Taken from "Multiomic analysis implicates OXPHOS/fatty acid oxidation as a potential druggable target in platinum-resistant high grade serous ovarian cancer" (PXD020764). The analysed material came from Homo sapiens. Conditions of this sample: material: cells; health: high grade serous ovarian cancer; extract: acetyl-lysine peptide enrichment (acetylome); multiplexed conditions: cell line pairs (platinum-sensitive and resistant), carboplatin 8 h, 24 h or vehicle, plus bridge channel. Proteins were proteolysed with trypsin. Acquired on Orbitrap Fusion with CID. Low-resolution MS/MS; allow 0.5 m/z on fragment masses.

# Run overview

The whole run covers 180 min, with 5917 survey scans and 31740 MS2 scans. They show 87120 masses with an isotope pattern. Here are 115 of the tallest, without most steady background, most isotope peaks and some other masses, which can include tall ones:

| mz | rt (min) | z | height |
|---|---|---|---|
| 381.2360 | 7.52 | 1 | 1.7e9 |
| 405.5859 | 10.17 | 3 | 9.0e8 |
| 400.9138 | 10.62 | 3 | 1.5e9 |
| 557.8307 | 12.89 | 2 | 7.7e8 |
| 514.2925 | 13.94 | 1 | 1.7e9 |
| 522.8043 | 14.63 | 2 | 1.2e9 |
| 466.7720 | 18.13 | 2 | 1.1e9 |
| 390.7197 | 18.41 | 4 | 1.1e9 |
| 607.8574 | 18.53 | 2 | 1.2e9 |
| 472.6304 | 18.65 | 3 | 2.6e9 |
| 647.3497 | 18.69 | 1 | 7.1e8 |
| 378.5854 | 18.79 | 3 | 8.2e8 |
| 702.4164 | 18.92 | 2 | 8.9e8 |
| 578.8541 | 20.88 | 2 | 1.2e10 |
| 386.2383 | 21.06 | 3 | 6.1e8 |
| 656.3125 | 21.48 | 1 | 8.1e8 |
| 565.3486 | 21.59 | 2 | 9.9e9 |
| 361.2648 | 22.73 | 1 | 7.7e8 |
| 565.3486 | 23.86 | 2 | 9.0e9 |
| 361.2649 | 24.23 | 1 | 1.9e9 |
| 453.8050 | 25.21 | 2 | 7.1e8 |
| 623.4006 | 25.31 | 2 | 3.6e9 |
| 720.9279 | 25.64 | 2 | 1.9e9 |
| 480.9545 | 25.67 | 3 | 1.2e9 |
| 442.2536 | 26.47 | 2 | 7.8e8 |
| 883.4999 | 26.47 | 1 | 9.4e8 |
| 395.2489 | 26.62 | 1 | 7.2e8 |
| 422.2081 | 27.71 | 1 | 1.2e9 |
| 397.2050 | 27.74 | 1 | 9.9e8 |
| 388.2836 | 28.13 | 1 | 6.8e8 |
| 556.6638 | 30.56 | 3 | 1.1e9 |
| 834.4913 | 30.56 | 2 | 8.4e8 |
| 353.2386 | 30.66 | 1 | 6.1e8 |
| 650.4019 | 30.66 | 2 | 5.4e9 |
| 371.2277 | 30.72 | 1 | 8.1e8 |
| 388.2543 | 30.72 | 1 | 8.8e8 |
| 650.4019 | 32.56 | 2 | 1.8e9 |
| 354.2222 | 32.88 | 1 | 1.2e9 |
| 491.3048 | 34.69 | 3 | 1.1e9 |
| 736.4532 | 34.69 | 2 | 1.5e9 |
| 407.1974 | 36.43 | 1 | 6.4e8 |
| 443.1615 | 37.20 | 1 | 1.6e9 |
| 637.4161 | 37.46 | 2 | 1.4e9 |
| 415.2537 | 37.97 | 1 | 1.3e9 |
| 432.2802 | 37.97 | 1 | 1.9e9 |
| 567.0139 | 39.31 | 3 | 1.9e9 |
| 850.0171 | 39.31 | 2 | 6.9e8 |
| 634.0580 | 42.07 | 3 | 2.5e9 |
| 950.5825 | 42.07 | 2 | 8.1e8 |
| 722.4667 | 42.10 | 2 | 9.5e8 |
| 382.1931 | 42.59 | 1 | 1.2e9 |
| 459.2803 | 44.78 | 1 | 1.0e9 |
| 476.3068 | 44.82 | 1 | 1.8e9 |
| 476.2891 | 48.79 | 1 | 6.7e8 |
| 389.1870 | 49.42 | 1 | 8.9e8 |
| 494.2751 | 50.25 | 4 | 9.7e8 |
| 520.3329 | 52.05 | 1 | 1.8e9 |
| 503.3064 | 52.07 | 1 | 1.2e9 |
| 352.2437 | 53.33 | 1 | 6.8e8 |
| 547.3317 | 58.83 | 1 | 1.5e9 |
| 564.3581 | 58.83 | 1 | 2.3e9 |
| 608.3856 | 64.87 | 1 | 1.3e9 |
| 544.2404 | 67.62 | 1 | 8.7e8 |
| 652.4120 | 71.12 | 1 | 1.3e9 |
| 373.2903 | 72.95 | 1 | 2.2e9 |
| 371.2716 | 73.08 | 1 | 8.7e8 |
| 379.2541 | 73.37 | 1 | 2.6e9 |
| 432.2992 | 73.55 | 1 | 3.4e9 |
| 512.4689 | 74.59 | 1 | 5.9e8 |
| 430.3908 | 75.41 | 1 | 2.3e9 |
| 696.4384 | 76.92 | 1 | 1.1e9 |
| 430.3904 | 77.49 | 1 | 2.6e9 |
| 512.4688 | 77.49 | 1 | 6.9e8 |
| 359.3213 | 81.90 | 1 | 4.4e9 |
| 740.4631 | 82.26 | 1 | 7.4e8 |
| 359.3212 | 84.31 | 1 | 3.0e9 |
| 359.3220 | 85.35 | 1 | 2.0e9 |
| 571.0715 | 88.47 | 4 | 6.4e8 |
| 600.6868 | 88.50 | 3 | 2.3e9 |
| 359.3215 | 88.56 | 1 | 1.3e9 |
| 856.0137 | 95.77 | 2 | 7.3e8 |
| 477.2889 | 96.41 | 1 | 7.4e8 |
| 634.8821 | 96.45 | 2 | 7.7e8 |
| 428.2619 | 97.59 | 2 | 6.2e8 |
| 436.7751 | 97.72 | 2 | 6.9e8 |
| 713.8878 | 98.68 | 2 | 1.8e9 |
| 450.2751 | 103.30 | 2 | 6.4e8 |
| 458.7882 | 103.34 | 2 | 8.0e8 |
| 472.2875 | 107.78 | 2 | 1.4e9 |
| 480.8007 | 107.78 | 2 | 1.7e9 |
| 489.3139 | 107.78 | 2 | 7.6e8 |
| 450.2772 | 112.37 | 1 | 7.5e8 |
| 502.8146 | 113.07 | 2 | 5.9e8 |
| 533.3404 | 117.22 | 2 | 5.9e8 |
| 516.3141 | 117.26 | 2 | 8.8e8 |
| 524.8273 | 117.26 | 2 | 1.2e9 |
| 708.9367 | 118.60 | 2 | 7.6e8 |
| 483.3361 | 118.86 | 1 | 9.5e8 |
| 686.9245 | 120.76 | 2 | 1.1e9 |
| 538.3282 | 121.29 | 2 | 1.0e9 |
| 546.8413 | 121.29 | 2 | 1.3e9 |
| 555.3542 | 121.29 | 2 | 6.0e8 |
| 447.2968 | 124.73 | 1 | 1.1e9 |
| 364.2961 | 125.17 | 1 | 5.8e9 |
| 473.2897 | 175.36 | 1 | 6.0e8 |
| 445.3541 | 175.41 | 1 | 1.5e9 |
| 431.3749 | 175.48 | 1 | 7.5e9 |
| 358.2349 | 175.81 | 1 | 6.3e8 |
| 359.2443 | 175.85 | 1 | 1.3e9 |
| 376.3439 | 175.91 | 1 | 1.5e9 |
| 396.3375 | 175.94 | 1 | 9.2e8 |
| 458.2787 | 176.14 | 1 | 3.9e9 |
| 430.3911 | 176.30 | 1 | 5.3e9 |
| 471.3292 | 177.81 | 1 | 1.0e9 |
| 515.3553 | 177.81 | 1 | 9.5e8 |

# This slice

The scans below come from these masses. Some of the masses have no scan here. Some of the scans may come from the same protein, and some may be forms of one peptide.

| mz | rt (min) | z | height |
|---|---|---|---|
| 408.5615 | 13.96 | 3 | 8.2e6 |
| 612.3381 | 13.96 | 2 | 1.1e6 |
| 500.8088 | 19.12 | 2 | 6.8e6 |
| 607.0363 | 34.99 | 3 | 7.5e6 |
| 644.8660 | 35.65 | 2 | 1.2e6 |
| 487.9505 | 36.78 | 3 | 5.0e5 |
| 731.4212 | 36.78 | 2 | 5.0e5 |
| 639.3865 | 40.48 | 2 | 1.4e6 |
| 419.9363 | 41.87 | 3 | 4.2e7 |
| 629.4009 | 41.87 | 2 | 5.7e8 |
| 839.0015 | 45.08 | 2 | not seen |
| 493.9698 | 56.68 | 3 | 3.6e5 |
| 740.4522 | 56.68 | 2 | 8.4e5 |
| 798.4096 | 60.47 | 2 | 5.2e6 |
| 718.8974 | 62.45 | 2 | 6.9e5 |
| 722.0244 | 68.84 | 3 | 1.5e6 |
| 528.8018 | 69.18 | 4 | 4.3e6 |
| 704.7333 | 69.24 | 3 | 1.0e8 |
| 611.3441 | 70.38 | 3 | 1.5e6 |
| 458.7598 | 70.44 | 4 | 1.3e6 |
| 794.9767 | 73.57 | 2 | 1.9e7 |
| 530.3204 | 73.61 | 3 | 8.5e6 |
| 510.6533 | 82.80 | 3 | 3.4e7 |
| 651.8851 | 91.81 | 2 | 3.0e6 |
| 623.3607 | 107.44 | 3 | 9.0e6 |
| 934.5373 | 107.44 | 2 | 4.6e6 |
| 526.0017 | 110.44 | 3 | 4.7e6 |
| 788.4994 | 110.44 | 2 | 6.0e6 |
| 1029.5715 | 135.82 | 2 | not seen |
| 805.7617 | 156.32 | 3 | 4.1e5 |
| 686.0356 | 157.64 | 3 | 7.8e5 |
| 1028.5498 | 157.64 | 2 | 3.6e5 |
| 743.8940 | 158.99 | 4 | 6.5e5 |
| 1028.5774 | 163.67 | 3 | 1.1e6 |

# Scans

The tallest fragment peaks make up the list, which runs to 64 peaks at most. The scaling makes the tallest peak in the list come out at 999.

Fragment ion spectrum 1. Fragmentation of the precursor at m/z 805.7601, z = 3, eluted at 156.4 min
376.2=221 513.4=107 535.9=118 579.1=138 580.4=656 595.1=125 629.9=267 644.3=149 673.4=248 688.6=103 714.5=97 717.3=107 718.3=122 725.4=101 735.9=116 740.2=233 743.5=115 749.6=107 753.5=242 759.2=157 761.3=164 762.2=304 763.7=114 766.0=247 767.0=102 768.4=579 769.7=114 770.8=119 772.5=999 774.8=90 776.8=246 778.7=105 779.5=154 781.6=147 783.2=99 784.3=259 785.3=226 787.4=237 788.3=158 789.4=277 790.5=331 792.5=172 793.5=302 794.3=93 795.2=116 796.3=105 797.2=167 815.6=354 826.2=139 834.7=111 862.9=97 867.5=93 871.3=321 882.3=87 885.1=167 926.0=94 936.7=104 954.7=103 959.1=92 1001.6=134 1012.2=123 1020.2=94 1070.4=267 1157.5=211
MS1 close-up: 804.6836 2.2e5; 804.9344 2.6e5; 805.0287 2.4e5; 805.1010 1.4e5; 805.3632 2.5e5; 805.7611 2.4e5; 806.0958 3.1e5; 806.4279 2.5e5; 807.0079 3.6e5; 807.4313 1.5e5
Fragment ions: 725.4 [y6+] | 826.2 [y7+] | 1070.4 [y9+] | 535.9 [y9++] | 1157.5 [y10+] | 579.1 [y10++] | 580.4 [b8++] | 629.9 [b9++] | 673.4 [b10++] | 954.7 [b15++] | 779.5 [b5-H2O+] | 867.5 [b6-NH3+]
Candidate peptides:
1. [+229.1629]-NVQLLSQFVSPFTGC[+57.0215]IYGR: 0.90

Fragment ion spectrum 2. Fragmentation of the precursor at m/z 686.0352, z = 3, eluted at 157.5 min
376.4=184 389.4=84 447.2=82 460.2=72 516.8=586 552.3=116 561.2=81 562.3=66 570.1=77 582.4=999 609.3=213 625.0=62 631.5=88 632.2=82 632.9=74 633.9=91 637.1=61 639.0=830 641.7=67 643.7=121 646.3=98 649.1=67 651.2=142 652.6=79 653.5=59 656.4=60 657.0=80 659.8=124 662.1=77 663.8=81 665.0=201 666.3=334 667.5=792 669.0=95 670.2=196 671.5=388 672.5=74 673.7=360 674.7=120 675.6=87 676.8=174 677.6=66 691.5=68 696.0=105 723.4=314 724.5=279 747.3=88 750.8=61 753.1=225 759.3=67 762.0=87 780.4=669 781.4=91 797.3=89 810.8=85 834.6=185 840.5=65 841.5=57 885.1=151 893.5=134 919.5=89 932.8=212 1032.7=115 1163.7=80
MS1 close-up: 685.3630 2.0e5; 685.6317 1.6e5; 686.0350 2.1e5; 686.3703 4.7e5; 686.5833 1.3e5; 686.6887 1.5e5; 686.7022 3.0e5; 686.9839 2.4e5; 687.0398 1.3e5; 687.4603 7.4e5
Fragment ions: 389.4 [y3+] | 552.3 [y4+] | 609.3 [y5+] | 666.3 [y6+] | 723.4 [y7+] | 780.4 [y8+] | 893.5 [y9+] | 447.2 [y9++] | 691.5 [b4+] | 919.5 [b6+] | 1032.7 [b7+] | 516.8 [b7++] | 1163.7 [b8+] | 582.4 [b8++] | 639.0 [b9++] | 667.5 [b10++] | 696.0 [b11++] | 753.1 [b13++] | 834.6 [b14++] | 885.1 [b15++] | 561.2 [b3-NH3+] | 781.4 [y8+ isotope]
Candidate peptides:
1. [+229.1629]-SFNLPMLMLGGGGYTIR: 0.99

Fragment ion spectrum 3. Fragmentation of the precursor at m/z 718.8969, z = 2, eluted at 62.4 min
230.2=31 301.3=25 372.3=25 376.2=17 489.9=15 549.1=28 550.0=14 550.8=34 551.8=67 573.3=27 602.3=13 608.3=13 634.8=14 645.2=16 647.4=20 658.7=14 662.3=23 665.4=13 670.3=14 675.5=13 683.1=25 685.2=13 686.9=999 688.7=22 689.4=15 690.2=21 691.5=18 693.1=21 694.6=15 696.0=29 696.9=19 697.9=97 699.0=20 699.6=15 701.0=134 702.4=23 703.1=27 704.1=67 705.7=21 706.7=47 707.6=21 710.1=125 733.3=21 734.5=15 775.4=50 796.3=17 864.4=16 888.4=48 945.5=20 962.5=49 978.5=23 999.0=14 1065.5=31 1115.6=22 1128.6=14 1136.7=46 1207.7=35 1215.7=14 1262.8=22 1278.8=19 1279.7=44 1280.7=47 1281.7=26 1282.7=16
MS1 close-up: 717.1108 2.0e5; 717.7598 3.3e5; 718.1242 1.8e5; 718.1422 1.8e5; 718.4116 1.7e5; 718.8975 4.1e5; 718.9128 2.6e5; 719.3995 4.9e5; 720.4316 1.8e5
Fragment ions: 662.3 [y5+] | 733.3 [y6+] | 978.5 [y8+] | 1065.5 [y9+] | 1136.7 [y10+] | 301.3 [b1+] | 372.3 [b2+] | 573.3 [b4+] | 775.4 [b6+] | 888.4 [b7+] | 1115.6 [b9+] | 1262.8 [b10+] | 710.1 [p-H2O++]
Candidate peptides:
1. [+229.1629]-AASNMALGK[+42.0106]FR: 0.99

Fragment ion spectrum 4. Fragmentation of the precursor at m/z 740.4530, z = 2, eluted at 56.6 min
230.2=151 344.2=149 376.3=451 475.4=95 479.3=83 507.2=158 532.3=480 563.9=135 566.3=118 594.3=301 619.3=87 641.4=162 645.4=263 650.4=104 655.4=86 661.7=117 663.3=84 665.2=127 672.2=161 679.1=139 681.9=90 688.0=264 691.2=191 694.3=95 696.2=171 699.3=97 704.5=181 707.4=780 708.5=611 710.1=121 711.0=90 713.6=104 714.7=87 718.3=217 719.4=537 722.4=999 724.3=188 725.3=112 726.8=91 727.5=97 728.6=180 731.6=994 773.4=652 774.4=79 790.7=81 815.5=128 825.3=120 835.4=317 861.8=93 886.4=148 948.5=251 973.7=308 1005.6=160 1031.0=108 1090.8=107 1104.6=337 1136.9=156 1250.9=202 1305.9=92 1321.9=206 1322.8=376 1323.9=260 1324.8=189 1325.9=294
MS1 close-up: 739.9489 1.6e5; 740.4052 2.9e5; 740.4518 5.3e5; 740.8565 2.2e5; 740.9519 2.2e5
Fragment ions: 376.3 [y1+] | 475.4 [y2+] | 532.3 [y3+] | 645.4 [y4+] | 815.5 [y5+] | 973.7 [y7+] | 344.2 [b1+] | 507.2 [b2+] | 665.2 [b4+] | 835.4 [b5+] | 948.5 [b6+] | 1005.6 [b7+] | 1104.6 [b8+] | 479.3 [a2+] | 731.6 [p-H2O++]
Candidate peptides:
1. [+229.1629]-NYGTK[+42.0106]LGVK[+229.1629]: 0.99

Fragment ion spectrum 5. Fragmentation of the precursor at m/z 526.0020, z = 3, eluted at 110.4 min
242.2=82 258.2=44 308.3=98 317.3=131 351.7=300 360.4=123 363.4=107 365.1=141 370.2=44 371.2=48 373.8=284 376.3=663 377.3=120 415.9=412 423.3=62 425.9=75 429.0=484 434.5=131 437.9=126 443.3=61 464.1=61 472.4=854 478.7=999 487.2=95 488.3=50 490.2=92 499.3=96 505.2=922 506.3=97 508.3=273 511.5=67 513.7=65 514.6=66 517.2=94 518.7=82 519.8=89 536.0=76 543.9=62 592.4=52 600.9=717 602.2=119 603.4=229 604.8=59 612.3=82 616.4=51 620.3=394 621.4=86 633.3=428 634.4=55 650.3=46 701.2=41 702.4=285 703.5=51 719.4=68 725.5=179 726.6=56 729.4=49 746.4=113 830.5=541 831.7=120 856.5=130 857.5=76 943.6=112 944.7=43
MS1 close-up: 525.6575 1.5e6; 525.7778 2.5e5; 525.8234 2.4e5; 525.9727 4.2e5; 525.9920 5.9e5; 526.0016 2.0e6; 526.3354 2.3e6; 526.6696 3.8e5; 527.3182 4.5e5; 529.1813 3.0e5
Fragment ions: 376.3 [y1+] | 505.2 [y2+] | 633.3 [y3+] | 317.3 [y3++] | 746.4 [y4+] | 373.8 [y4++] | 437.9 [y5++] | 543.9 [y7++] | 490.2 [b2+] | 603.4 [b3+] | 702.4 [b4+] | 351.7 [b4++] | 830.5 [b5+] | 415.9 [b5++] | 943.6 [b6+] | 472.4 [b6++] | 600.9 [b8++] | 616.4 [y3-NH3+] | 729.4 [y4-NH3+] | 856.5 [y5-H2O+] | 377.3 [y1+ isotope] | 506.3 [y2+ isotope] | 634.4 [y3+ isotope] | 703.5 [b4+ isotope] | 831.7 [b5+ isotope] | 857.5 [y5-H2O+ isotope] | 944.7 [b6+ isotope]
Candidate peptides:
1. [+229.1629]-LFLVQLQEK[+229.1629]: 0.99

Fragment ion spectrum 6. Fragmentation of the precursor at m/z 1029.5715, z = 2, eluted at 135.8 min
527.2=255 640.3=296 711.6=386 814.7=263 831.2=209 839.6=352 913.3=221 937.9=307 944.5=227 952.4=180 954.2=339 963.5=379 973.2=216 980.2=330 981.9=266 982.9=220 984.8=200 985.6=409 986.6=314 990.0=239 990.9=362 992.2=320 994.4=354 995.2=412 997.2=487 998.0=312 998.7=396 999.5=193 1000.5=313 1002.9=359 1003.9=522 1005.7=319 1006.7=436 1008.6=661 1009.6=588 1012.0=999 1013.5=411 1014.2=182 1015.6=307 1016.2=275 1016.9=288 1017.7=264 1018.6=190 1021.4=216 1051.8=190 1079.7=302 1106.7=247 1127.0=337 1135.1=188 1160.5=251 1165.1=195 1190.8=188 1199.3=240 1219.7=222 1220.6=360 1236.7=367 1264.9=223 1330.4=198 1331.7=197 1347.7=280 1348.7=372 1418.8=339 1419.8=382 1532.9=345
Fragment ions: 1219.7 [y10+] | 1347.7 [y11+] | 1418.8 [y12+] | 527.2 [b3+] | 640.3 [b4+] | 711.6 [b5+] | 839.6 [b6+] | 944.5 [y8-H2O+] | 1008.6 [b7-NH3+] | 1264.9 [b9-H2O+] | 1021.4 [p-NH3++]
Candidate peptides:
1. [+229.1629]-ALLLAQWAWQEGSVTR: 0.90

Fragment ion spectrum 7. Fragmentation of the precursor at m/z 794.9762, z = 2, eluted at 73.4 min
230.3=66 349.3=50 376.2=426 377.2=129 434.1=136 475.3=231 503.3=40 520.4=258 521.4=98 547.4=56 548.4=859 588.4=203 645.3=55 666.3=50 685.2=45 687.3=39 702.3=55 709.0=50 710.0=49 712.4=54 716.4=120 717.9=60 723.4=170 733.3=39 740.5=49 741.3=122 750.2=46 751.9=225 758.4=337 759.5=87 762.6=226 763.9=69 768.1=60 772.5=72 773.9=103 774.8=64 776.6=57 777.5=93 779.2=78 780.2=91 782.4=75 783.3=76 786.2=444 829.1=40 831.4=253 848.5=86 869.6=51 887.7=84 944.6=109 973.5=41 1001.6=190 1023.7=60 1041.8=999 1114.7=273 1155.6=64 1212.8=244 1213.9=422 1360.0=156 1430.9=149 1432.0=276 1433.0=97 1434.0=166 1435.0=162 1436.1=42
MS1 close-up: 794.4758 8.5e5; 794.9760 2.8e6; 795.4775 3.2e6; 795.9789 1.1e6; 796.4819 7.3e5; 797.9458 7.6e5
Fragment ions: 376.2 [y1+] | 475.3 [y2+] | 588.4 [y3+] | 758.4 [y4+] | 887.7 [y5+] | 944.6 [y6+] | 1041.8 [y7+] | 1155.6 [y8+] | 1212.8 [y9+] | 434.1 [b2+] | 548.4 [b3+] | 645.3 [b4+] | 702.3 [b5+] | 831.4 [b6+] | 1001.6 [b7+] | 1114.7 [b8+] | 1213.9 [b9+] | 740.5 [y4-H2O+] | 869.6 [y5-H2O+] | 1023.7 [y7-H2O+] | 685.2 [b5-NH3+] | 349.3 [a1+] | 520.4 [a3+] | 786.2 [p-H2O++] | 759.5 [y4+ isotope]
Candidate peptides:
1. [+229.1629]-FGNPGEK[+42.0106]LVK[+229.1629]: 0.99

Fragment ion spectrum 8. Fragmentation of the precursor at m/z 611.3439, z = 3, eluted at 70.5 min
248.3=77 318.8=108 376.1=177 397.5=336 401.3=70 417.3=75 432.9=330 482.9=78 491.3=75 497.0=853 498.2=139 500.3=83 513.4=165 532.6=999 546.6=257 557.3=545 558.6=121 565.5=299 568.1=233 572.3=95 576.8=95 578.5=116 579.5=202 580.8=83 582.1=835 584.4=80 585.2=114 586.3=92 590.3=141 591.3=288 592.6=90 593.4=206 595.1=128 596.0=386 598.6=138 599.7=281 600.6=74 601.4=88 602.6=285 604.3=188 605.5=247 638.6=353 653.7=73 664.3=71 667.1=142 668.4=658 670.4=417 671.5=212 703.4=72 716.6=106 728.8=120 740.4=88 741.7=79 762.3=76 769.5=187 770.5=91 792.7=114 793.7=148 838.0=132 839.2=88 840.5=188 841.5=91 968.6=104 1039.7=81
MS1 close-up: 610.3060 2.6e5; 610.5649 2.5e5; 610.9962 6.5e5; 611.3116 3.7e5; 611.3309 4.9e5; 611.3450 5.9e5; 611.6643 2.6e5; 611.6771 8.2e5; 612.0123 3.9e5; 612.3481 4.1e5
Fragment ions: 401.3 [y3+] | 500.3 [y4+] | 557.3 [y5+] | 670.4 [y6+] | 769.5 [y7+] | 840.5 [y8+] | 968.6 [y9+] | 1039.7 [y10+] | 585.2 [y11++] | 653.7 [y12++] | 664.3 [b3+] | 397.5 [b4++] | 432.9 [b5++] | 497.0 [b6++] | 532.6 [b7++] | 582.1 [b8++] | 638.6 [b9++] | 667.1 [b10++] | 716.6 [b11++] | 605.5 [p-H2O+++] | 671.5 [y6+ isotope] | 770.5 [y7+ isotope] | 841.5 [y8+ isotope]
Candidate peptides:
1. [+229.1629]-HC[+57.0215]HEAQAVLGVLLR: 0.99

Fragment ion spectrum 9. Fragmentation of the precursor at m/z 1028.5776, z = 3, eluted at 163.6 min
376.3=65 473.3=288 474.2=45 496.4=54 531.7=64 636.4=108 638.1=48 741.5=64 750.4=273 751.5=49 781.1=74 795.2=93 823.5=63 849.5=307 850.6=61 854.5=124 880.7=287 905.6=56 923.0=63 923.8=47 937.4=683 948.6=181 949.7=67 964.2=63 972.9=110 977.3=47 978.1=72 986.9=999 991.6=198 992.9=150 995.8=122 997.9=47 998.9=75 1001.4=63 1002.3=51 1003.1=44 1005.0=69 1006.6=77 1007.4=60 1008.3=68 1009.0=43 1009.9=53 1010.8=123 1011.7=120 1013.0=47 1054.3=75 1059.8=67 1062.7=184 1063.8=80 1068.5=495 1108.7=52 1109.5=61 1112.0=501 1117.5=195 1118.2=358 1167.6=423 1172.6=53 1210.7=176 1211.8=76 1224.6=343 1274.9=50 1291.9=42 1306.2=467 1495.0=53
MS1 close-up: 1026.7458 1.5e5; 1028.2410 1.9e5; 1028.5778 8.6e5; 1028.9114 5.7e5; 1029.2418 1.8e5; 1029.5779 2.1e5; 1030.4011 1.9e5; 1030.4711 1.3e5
Fragment ions: nothing assigned
Candidate peptides: no confident match

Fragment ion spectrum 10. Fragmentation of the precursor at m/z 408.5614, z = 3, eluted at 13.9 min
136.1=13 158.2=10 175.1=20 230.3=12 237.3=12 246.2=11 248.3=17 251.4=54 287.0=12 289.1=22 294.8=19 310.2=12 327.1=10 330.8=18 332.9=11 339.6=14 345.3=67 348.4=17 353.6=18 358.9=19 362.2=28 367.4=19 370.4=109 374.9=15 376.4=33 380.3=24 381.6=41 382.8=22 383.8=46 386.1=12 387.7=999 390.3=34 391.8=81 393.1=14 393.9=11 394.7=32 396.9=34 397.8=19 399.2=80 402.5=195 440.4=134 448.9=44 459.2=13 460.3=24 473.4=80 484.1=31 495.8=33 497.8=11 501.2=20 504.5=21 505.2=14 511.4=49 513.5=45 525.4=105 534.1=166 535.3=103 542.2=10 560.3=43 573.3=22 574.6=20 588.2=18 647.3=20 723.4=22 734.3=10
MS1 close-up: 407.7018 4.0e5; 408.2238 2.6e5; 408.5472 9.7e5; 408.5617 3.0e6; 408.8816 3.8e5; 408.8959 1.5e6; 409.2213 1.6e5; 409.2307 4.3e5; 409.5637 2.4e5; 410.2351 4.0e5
Fragment ions: 175.1 [y1+] | 560.3 [y5+] | 723.4 [y6+] | 362.2 [y6++] | 376.4 [b4++] | 525.4 [b7++] | 440.4 [y7++ or b6++]
Candidate peptides:
1. [+229.1629]-DRYSAGK[+42.0106]R: 0.99

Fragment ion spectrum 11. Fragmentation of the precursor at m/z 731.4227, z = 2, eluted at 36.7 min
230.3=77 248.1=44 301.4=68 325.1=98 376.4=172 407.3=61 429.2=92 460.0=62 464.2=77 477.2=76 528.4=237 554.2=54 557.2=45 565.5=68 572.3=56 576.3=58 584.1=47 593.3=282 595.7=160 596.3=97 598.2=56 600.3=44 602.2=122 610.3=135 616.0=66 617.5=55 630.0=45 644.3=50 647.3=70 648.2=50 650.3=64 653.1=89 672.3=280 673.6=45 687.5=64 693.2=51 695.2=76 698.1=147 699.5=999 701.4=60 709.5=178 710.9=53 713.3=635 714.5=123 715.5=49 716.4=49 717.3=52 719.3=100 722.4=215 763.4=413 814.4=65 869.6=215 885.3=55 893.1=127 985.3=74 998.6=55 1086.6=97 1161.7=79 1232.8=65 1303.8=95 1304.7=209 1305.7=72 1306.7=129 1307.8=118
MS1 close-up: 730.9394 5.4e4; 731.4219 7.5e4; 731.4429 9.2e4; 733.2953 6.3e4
Fragment ions: 376.4 [y1+] | 602.2 [y3+] | 699.5 [y4+] | 869.6 [y5+] | 998.6 [y6+] | 1161.7 [y7+] | 301.4 [b1+] | 464.2 [b2+] | 593.3 [b3+] | 763.4 [b4+] | 1086.6 [b7+] | 565.5 [a3+] | 722.4 [p-H2O++]
Candidate peptides:
1. [+229.1629]-AYEK[+42.0106]PPEK[+229.1629]: 0.99

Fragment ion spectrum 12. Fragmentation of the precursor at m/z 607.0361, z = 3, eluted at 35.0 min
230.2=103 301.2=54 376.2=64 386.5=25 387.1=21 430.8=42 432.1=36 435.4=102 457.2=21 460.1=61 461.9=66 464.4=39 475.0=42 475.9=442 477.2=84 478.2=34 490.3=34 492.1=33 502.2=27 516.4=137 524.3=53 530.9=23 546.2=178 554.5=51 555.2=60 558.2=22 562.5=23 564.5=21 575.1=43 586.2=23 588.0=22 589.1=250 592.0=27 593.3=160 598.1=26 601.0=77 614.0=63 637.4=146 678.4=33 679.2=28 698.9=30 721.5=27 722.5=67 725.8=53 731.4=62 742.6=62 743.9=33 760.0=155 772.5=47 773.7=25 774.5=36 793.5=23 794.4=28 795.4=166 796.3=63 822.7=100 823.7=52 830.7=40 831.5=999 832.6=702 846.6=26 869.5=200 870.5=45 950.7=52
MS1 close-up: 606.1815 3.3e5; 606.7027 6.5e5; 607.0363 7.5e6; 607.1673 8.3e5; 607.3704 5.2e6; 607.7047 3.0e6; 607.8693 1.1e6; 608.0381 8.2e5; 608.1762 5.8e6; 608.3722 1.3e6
Relative to scan 11, this peptide measures about 357.26 Da heavier. Shared peaks include scan 11's b1+, b2+, b3+ and y1+.
Fragment ions: 376.2 [y1+] | 546.2 [y2+] | 772.5 [y4+] | 869.5 [y5+] | 435.4 [y5++] | 614.0 [y6++] | 678.4 [y7++] | 760.0 [y8++] | 301.2 [b1+] | 464.4 [b2+] | 593.3 [b3+] | 950.7 [b4+] | 475.9 [b4++] | 637.4 [b7++] | 773.7 [y4+ isotope] | 870.5 [y5+ isotope]
Candidate peptides:
1. [+229.1629]-AYEK[+229.1629]PPEK[+42.0106]K[+229.1629]: 0.99

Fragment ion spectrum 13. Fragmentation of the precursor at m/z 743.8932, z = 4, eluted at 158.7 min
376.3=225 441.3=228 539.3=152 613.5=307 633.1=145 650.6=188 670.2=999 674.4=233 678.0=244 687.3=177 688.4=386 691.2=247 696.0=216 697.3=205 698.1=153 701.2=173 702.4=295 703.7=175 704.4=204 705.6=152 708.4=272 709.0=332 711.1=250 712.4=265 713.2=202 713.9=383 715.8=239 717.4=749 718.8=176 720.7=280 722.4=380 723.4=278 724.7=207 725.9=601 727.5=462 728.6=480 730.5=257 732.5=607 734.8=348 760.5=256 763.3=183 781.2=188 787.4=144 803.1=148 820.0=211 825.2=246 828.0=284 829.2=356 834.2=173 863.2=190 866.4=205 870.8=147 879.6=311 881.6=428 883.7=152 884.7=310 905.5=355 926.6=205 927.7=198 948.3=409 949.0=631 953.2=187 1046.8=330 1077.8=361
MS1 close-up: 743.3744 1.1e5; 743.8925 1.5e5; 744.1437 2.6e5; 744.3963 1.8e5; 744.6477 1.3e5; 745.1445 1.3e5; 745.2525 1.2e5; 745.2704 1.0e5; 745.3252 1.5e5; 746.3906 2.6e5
Fragment ions: 613.5 [y5+] | 881.6 [y7+] | 1077.8 [y9+] | 717.4 [y12++] | 760.5 [y13++] | 829.2 [y14++] | 879.6 [y15++] | 953.2 [y16++] | 713.9 [y18+++] | 763.3 [b4+] | 905.5 [b6+] | 828.0 [b12++] | 884.7 [b13++] | 1046.8 [b16++] | 727.5 [b10++ or y6-NH3+]
Candidate peptides:
1. [+229.1629]-IC[+57.0215]EMAAYFTHSNLQPVHMILVLR: 0.99

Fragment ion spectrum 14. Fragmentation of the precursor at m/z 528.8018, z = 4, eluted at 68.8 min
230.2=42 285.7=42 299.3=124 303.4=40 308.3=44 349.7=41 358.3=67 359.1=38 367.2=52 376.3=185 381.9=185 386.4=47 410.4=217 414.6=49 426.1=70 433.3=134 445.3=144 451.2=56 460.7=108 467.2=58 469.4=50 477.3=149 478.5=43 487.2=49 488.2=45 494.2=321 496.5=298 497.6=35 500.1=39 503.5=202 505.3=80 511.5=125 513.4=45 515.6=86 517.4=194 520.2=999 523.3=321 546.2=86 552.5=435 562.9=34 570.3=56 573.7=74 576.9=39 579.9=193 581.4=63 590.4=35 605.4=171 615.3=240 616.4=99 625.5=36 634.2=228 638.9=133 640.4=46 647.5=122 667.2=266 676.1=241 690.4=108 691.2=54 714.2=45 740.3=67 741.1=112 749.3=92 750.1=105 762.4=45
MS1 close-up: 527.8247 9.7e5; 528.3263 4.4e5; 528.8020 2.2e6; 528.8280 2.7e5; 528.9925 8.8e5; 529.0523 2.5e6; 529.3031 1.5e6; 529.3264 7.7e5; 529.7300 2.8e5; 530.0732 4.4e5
Fragment ions: 376.3 [y1+] | 477.3 [y2+] | 605.4 [y3+] | 590.4 [y7++] | 647.5 [y8++] | 676.1 [y9++] | 749.3 [y10++] | 386.4 [b2+] | 487.2 [b3+] | 615.3 [b4+] | 762.4 [b5+] | 552.5 [b8++] | 634.2 [b9++] | 690.4 [b10++] | 616.4 [b4+ isotope]
Candidate peptides:
1. [+229.1629]-GVTQFGNK[+42.0106]YIQQTK[+229.1629]: 0.99

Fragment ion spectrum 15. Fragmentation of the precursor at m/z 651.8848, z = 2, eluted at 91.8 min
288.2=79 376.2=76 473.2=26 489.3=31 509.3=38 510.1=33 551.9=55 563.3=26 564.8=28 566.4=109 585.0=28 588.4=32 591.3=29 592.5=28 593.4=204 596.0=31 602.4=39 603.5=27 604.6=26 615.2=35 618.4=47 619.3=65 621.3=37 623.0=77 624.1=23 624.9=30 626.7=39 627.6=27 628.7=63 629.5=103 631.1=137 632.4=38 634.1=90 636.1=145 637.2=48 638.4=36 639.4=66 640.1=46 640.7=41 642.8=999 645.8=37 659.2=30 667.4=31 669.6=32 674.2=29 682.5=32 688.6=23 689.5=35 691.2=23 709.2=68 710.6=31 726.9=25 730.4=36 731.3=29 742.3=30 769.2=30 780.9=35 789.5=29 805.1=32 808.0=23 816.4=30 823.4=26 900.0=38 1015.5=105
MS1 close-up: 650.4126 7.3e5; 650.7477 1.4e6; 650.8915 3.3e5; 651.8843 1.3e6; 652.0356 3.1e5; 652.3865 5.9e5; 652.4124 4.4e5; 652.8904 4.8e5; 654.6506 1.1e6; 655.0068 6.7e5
Fragment ions: nothing assigned
Candidate peptides: not identified

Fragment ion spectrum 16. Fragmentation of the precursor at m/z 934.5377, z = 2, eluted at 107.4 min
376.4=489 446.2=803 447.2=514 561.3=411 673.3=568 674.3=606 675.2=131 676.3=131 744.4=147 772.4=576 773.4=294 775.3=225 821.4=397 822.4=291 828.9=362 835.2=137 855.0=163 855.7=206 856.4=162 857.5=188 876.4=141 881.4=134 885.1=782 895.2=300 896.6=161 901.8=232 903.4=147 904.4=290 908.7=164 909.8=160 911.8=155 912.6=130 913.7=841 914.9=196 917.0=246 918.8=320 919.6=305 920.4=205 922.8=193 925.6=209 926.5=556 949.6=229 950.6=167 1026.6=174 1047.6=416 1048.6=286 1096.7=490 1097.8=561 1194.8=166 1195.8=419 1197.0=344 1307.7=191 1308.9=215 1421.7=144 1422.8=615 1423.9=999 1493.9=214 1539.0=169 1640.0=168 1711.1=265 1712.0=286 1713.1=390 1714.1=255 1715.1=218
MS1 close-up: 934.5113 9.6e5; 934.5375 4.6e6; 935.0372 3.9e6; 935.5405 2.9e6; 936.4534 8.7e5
Fragment ions: 376.4 [y1+] | 561.3 [y3+] | 674.3 [y4+] | 821.4 [y5+] | 949.6 [y6+] | 1096.7 [y7+] | 1195.8 [y8+] | 1422.8 [y10+] | 446.2 [b2+] | 673.3 [b4+] | 772.4 [b5+] | 1047.6 [b7+] | 1307.7 [b9+] | 1421.7 [b10+] | 744.4 [a5+] | 925.6 [p-H2O++] | 675.2 [y4+ isotope] | 773.4 [b5+ isotope] | 950.6 [y6+ isotope] | 1048.6 [b7+ isotope]
Candidate peptides:
1. [+229.1629]-TDGK[+42.0106]VFQFLNAK[+229.1629]: 0.99

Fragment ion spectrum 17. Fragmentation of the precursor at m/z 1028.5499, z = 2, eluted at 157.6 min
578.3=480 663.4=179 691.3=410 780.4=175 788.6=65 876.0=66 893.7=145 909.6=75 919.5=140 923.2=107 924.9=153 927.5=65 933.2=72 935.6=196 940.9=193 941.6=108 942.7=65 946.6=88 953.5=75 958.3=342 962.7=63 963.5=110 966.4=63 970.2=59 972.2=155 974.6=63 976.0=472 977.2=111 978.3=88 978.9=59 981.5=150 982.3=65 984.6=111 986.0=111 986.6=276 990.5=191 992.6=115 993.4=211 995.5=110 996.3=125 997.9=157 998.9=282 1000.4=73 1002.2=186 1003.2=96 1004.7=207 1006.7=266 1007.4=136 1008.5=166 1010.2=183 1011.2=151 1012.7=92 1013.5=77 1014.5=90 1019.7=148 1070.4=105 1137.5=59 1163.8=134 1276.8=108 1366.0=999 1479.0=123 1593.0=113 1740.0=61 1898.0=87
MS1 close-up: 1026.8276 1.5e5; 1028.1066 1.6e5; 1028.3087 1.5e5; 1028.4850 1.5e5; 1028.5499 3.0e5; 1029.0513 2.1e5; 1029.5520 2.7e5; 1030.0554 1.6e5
The same neutral mass as scan 2, in a different charge state and at about the same time. The peaks in common include that scan's b4+, b6+, b8+, y8+ and y9+.
Fragment ions: 780.4 [y8+] | 893.7 [y9+] | 1137.5 [y11+] | 1366.0 [y13+] | 1479.0 [y14+] | 1593.0 [y15+] | 1740.0 [y16+] | 578.3 [b3+] | 691.3 [b4+] | 788.6 [b5+] | 919.5 [b6+] | 1163.8 [b8+] | 1276.8 [b9+] | 1007.4 [y10-NH3+] | 1014.5 [b7-H2O+] | 663.4 [a4+] | 1019.7 [p-H2O++]
Candidate peptides:
1. [+229.1629]-SFNLPMLMLGGGGYTIR: 0.99

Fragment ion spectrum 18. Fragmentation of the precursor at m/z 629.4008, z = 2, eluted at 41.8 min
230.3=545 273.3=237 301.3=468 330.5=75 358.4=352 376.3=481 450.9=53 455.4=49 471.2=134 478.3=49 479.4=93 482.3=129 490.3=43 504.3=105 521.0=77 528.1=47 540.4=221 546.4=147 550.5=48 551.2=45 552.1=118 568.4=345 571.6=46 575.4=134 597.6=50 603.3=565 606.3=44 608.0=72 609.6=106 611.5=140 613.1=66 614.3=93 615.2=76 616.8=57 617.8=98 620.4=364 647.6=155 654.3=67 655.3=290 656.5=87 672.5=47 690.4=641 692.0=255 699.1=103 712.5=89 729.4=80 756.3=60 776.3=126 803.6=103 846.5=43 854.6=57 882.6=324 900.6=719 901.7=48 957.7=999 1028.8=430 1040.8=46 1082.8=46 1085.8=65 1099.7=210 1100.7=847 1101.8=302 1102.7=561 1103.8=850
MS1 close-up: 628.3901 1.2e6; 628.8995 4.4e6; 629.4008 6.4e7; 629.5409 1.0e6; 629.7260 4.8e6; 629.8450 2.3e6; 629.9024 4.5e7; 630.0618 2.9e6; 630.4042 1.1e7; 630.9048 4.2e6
Fragment ions: 376.3 [y1+] | 546.4 [y2+] | 603.3 [y3+] | 690.4 [y4+] | 803.6 [y5+] | 900.6 [y6+] | 450.9 [y6++] | 957.7 [y7+] | 479.4 [y7++] | 301.3 [b1+] | 455.4 [b3+] | 568.4 [b4+] | 655.3 [b5+] | 712.5 [b6+] | 882.6 [b7+] | 672.5 [y4-H2O+] | 273.3 [a1+] | 540.4 [a4+] | 854.6 [a7+] | 358.4 [b2+ or y1-H2O+] | 620.4 [p-H2O++] | 656.5 [b5+ isotope] | 901.7 [y6+ isotope]
Candidate peptides:
1. [+229.1629]-AGPLSGK[+42.0106]K[+229.1629]: 0.99

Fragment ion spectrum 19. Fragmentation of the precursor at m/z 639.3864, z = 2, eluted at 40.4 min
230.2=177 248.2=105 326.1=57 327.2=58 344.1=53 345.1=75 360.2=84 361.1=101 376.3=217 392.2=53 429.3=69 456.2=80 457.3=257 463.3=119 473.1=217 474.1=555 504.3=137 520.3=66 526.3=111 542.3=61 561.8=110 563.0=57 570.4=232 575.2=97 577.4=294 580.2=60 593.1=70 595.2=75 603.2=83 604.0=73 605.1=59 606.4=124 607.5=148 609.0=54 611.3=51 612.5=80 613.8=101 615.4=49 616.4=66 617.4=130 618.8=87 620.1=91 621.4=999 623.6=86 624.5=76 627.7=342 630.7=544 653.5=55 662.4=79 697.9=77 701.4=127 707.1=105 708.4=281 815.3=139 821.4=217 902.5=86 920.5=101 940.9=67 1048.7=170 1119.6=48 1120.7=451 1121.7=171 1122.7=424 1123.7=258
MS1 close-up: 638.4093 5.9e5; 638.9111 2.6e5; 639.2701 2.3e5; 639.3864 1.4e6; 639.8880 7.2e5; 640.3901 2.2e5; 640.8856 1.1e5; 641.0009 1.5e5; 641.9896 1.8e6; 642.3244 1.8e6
Fragment ions: 376.3 [y1+] | 463.3 [y2+] | 577.4 [y3+] | 708.4 [y4+] | 821.4 [y5+] | 457.3 [b2+] | 570.4 [b3+] | 701.4 [b4+] | 815.3 [b5+] | 902.5 [b6+] | 429.3 [a2+] | 542.3 [a3+] | 630.7 [p-H2O++]
Candidate peptides:
1. [+229.1629]-GK[+42.0106]LMNSK[+229.1629]: 0.99

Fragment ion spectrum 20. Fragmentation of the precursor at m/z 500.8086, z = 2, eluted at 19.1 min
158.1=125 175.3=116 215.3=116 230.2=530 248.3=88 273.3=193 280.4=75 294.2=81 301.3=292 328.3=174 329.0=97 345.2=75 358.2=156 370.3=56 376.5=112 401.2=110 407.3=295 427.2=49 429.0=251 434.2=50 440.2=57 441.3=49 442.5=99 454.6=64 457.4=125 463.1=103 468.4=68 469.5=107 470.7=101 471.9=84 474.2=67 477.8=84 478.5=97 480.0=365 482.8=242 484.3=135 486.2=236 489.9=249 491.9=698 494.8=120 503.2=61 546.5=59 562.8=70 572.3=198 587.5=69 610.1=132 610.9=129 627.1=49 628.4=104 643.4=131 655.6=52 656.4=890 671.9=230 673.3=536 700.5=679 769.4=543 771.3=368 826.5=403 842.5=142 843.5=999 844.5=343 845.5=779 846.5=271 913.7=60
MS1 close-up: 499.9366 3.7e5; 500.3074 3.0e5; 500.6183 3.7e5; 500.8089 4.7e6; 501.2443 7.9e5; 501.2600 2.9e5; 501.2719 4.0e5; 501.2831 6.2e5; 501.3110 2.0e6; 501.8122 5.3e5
Fragment ions: 345.2 [y3+] | 572.3 [y5+] | 643.4 [y6+] | 700.5 [y7+] | 301.3 [b1+] | 358.2 [b2+] | 486.2 [b4+] | 656.4 [b5+] | 769.4 [b6+] | 826.5 [b7+] | 273.3 [a1+] | 401.2 [a3+] | 628.4 [a5+] | 491.9 [p-H2O++]
Candidate peptides:
1. [+229.1629]-AGAGK[+42.0106]IGR: 0.98

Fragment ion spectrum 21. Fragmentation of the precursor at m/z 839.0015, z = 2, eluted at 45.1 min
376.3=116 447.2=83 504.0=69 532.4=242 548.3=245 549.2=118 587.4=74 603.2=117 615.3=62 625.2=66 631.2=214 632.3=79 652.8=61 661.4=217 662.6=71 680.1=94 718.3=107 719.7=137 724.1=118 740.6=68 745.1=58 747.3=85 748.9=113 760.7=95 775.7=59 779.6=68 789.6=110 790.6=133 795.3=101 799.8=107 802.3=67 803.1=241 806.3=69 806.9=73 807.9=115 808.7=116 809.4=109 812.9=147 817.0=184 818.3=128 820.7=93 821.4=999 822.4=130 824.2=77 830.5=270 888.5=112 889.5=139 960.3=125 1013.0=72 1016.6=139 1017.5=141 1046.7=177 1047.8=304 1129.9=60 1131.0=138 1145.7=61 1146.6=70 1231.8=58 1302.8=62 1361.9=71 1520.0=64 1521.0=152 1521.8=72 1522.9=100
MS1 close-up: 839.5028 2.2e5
Fragment ions: 376.3 [y1+] | 447.2 [y2+] | 548.3 [y3+] | 661.4 [y4+] | 888.5 [y6+] | 1046.7 [y8+] | 1145.7 [y9+] | 532.4 [b3+] | 631.2 [b4+] | 718.3 [b5+] | 789.6 [b6+] | 1016.6 [b8+] | 549.2 [y3+ isotope] | 632.3 [b4+ isotope]
Candidate peptides:
1. [+229.1629]-SSQVSAGK[+42.0106]ITAK[+229.1629]: 0.99

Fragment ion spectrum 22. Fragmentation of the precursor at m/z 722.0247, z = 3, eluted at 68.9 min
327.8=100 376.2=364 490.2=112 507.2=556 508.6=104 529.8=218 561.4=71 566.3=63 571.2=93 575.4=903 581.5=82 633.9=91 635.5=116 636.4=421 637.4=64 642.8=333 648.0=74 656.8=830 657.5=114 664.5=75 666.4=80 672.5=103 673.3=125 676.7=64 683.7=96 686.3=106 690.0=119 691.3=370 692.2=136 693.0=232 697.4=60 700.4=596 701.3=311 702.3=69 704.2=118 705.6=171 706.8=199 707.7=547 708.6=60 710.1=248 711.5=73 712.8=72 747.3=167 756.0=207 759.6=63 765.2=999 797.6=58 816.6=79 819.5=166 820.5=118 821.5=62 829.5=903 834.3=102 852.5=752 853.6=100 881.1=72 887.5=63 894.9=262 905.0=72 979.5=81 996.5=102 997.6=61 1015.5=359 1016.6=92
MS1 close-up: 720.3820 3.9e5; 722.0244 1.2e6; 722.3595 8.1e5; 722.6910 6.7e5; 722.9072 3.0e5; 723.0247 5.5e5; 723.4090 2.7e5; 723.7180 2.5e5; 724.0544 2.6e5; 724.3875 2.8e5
Fragment ions: 376.2 [y1+] | 507.2 [y2+] | 636.4 [y3+] | 852.5 [y5+] | 1015.5 [y6+] | 508.6 [y6++] | 673.3 [y8++] | 797.6 [y10++] | 571.2 [b3+] | 672.5 [b4+] | 819.5 [b5+] | 979.5 [b6+] | 575.4 [b7++] | 656.8 [b8++] | 700.4 [b9++] | 765.2 [b10++] | 829.5 [b11++] | 664.5 [y8-H2O++] | 566.3 [b7-H2O++] | 648.0 [b8-H2O++] | 691.3 [b9-H2O++] | 756.0 [b10-H2O++] | 490.2 [b6++ or y2-NH3+] | 894.9 [b12++ or y12++] | 637.4 [y3+ isotope] | 853.6 [y5+ isotope] | 1016.6 [y6+ isotope]
Candidate peptides:
1. [+229.1629]-FGHTFC[+57.0215]K[+42.0106]YSEEMK[+229.1629]: 0.99

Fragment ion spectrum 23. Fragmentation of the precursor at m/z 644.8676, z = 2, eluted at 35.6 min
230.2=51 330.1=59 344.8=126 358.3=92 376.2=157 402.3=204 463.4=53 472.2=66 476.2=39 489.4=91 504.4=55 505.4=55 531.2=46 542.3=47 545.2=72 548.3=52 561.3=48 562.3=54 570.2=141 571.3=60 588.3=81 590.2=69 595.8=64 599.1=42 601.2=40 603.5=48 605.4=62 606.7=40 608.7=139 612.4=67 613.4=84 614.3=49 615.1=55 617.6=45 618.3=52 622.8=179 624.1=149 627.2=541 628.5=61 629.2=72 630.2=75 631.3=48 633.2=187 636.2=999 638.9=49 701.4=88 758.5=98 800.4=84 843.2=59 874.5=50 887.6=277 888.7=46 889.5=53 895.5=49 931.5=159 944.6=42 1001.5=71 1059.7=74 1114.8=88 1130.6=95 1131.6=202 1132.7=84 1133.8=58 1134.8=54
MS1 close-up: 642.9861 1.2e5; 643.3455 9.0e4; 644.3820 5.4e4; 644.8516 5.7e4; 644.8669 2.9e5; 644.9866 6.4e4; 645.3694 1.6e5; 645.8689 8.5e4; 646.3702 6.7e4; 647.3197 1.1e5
Fragment ions: 402.3 [y4+] | 531.2 [y5+] | 701.4 [y6+] | 800.4 [y7+] | 931.5 [y8+] | 358.3 [b1+] | 489.4 [b2+] | 588.3 [b3+] | 758.5 [b4+] | 887.6 [b5+] | 944.6 [b6+] | 1001.5 [b7+] | 1114.8 [b8+] | 472.2 [b2-NH3+] | 570.2 [b3-H2O+] | 636.2 [p-H2O++] | 888.7 [b5+ isotope]
Candidate peptides:
1. [+229.1629]-QMVK[+42.0106]EGGIR: 0.99

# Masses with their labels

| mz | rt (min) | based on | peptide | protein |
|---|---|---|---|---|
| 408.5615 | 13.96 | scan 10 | [+229.1629]-DRYSAGK[+42.0106]R | DDX5 |
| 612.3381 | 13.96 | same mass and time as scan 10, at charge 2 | [+229.1629]-DRYSAGK[+42.0106]R | DDX5 |
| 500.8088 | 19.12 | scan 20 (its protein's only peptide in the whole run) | [+229.1629]-AGAGK[+42.0106]IGR | BMAL1 (rests on one peptide) |
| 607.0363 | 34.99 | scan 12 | [+229.1629]-AYEK[+229.1629]PPEK[+42.0106]K[+229.1629] | ILF2 |
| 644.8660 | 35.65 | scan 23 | [+229.1629]-QMVK[+42.0106]EGGIR | SLC25A24 |
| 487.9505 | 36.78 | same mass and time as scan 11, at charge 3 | [+229.1629]-AYEK[+42.0106]PPEK[+229.1629] | ILF2 |
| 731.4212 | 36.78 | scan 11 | [+229.1629]-AYEK[+42.0106]PPEK[+229.1629] | ILF2 |
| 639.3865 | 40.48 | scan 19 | [+229.1629]-GK[+42.0106]LMNSK[+229.1629] | RAI1 |
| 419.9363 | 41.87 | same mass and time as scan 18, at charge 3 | [+229.1629]-AGPLSGK[+42.0106]K[+229.1629] | DDX5 |
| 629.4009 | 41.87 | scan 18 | [+229.1629]-AGPLSGK[+42.0106]K[+229.1629] | DDX5 |
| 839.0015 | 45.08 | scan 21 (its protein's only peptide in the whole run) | [+229.1629]-SSQVSAGK[+42.0106]ITAK[+229.1629] | TASP1 (rests on one peptide) |
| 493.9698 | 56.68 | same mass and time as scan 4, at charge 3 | [+229.1629]-NYGTK[+42.0106]LGVK[+229.1629] | PFKL |
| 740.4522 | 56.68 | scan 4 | [+229.1629]-NYGTK[+42.0106]LGVK[+229.1629] | PFKL |
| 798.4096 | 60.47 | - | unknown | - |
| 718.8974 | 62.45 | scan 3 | [+229.1629]-AASNMALGK[+42.0106]FR | PPP5C |
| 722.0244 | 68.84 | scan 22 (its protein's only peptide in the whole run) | [+229.1629]-FGHTFC[+57.0215]K[+42.0106]YSEEMK[+229.1629] | PURA (rests on one peptide) |
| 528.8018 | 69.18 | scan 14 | [+229.1629]-GVTQFGNK[+42.0106]YIQQTK[+229.1629] | NUDT21 |
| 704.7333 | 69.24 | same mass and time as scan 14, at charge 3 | [+229.1629]-GVTQFGNK[+42.0106]YIQQTK[+229.1629] | NUDT21 |
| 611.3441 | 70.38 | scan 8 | [+229.1629]-HC[+57.0215]HEAQAVLGVLLR | TBL3 |
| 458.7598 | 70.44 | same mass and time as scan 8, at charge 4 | [+229.1629]-HC[+57.0215]HEAQAVLGVLLR | TBL3 |
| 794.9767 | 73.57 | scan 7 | [+229.1629]-FGNPGEK[+42.0106]LVK[+229.1629] | DDX5 |
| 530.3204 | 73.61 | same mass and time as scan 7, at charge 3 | [+229.1629]-FGNPGEK[+42.0106]LVK[+229.1629] | DDX5 |
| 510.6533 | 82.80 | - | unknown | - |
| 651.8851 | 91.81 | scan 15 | unknown | - |
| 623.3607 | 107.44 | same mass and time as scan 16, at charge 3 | [+229.1629]-TDGK[+42.0106]VFQFLNAK[+229.1629] | RPL24 |
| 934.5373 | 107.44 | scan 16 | [+229.1629]-TDGK[+42.0106]VFQFLNAK[+229.1629] | RPL24 |
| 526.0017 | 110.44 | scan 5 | [+229.1629]-LFLVQLQEK[+229.1629] | NUDT21 |
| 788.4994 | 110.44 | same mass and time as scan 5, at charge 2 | [+229.1629]-LFLVQLQEK[+229.1629] | NUDT21 |
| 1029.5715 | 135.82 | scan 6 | [+229.1629]-ALLLAQWAWQEGSVTR | TBL3 |
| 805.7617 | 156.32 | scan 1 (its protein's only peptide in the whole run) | [+229.1629]-NVQLLSQFVSPFTGC[+57.0215]IYGR | MRPS18C (rests on one peptide) |
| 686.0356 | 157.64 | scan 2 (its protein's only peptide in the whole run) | [+229.1629]-SFNLPMLMLGGGGYTIR | HDAC1 (rests on one peptide) |
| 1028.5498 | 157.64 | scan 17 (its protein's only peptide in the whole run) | [+229.1629]-SFNLPMLMLGGGGYTIR | HDAC1 (rests on one peptide) |
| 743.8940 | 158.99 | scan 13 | [+229.1629]-IC[+57.0215]EMAAYFTHSNLQPVHMILVLR | COPA |
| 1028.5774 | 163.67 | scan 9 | unknown | - |

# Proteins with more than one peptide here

- Scans 5 and 14: 2 peptides of Cleavage and polyadenylation specificity factor subunit 5 (NUDT21, O43809). These scans cover residues 16-29 and 174-182 of its 227 residues.
- Scans 6 and 8: 2 peptides of Transducin beta-like protein 3 (TBL3, Q12788). These scans cover residues 87-102 and 727-740 of its 808 residues.
- Scans 7, 10 and 18: 3 peptides of Probable ATP-dependent RNA helicase DDX5 (DDX5, P17844). These scans cover residues 26-43 and 495-502 of its 614 residues.
- Scans 11 and 12: 2 peptides of Interleukin enhancer-binding factor 2 (ILF2, Q12905). These scans cover residues 357-365 of its 390 residues.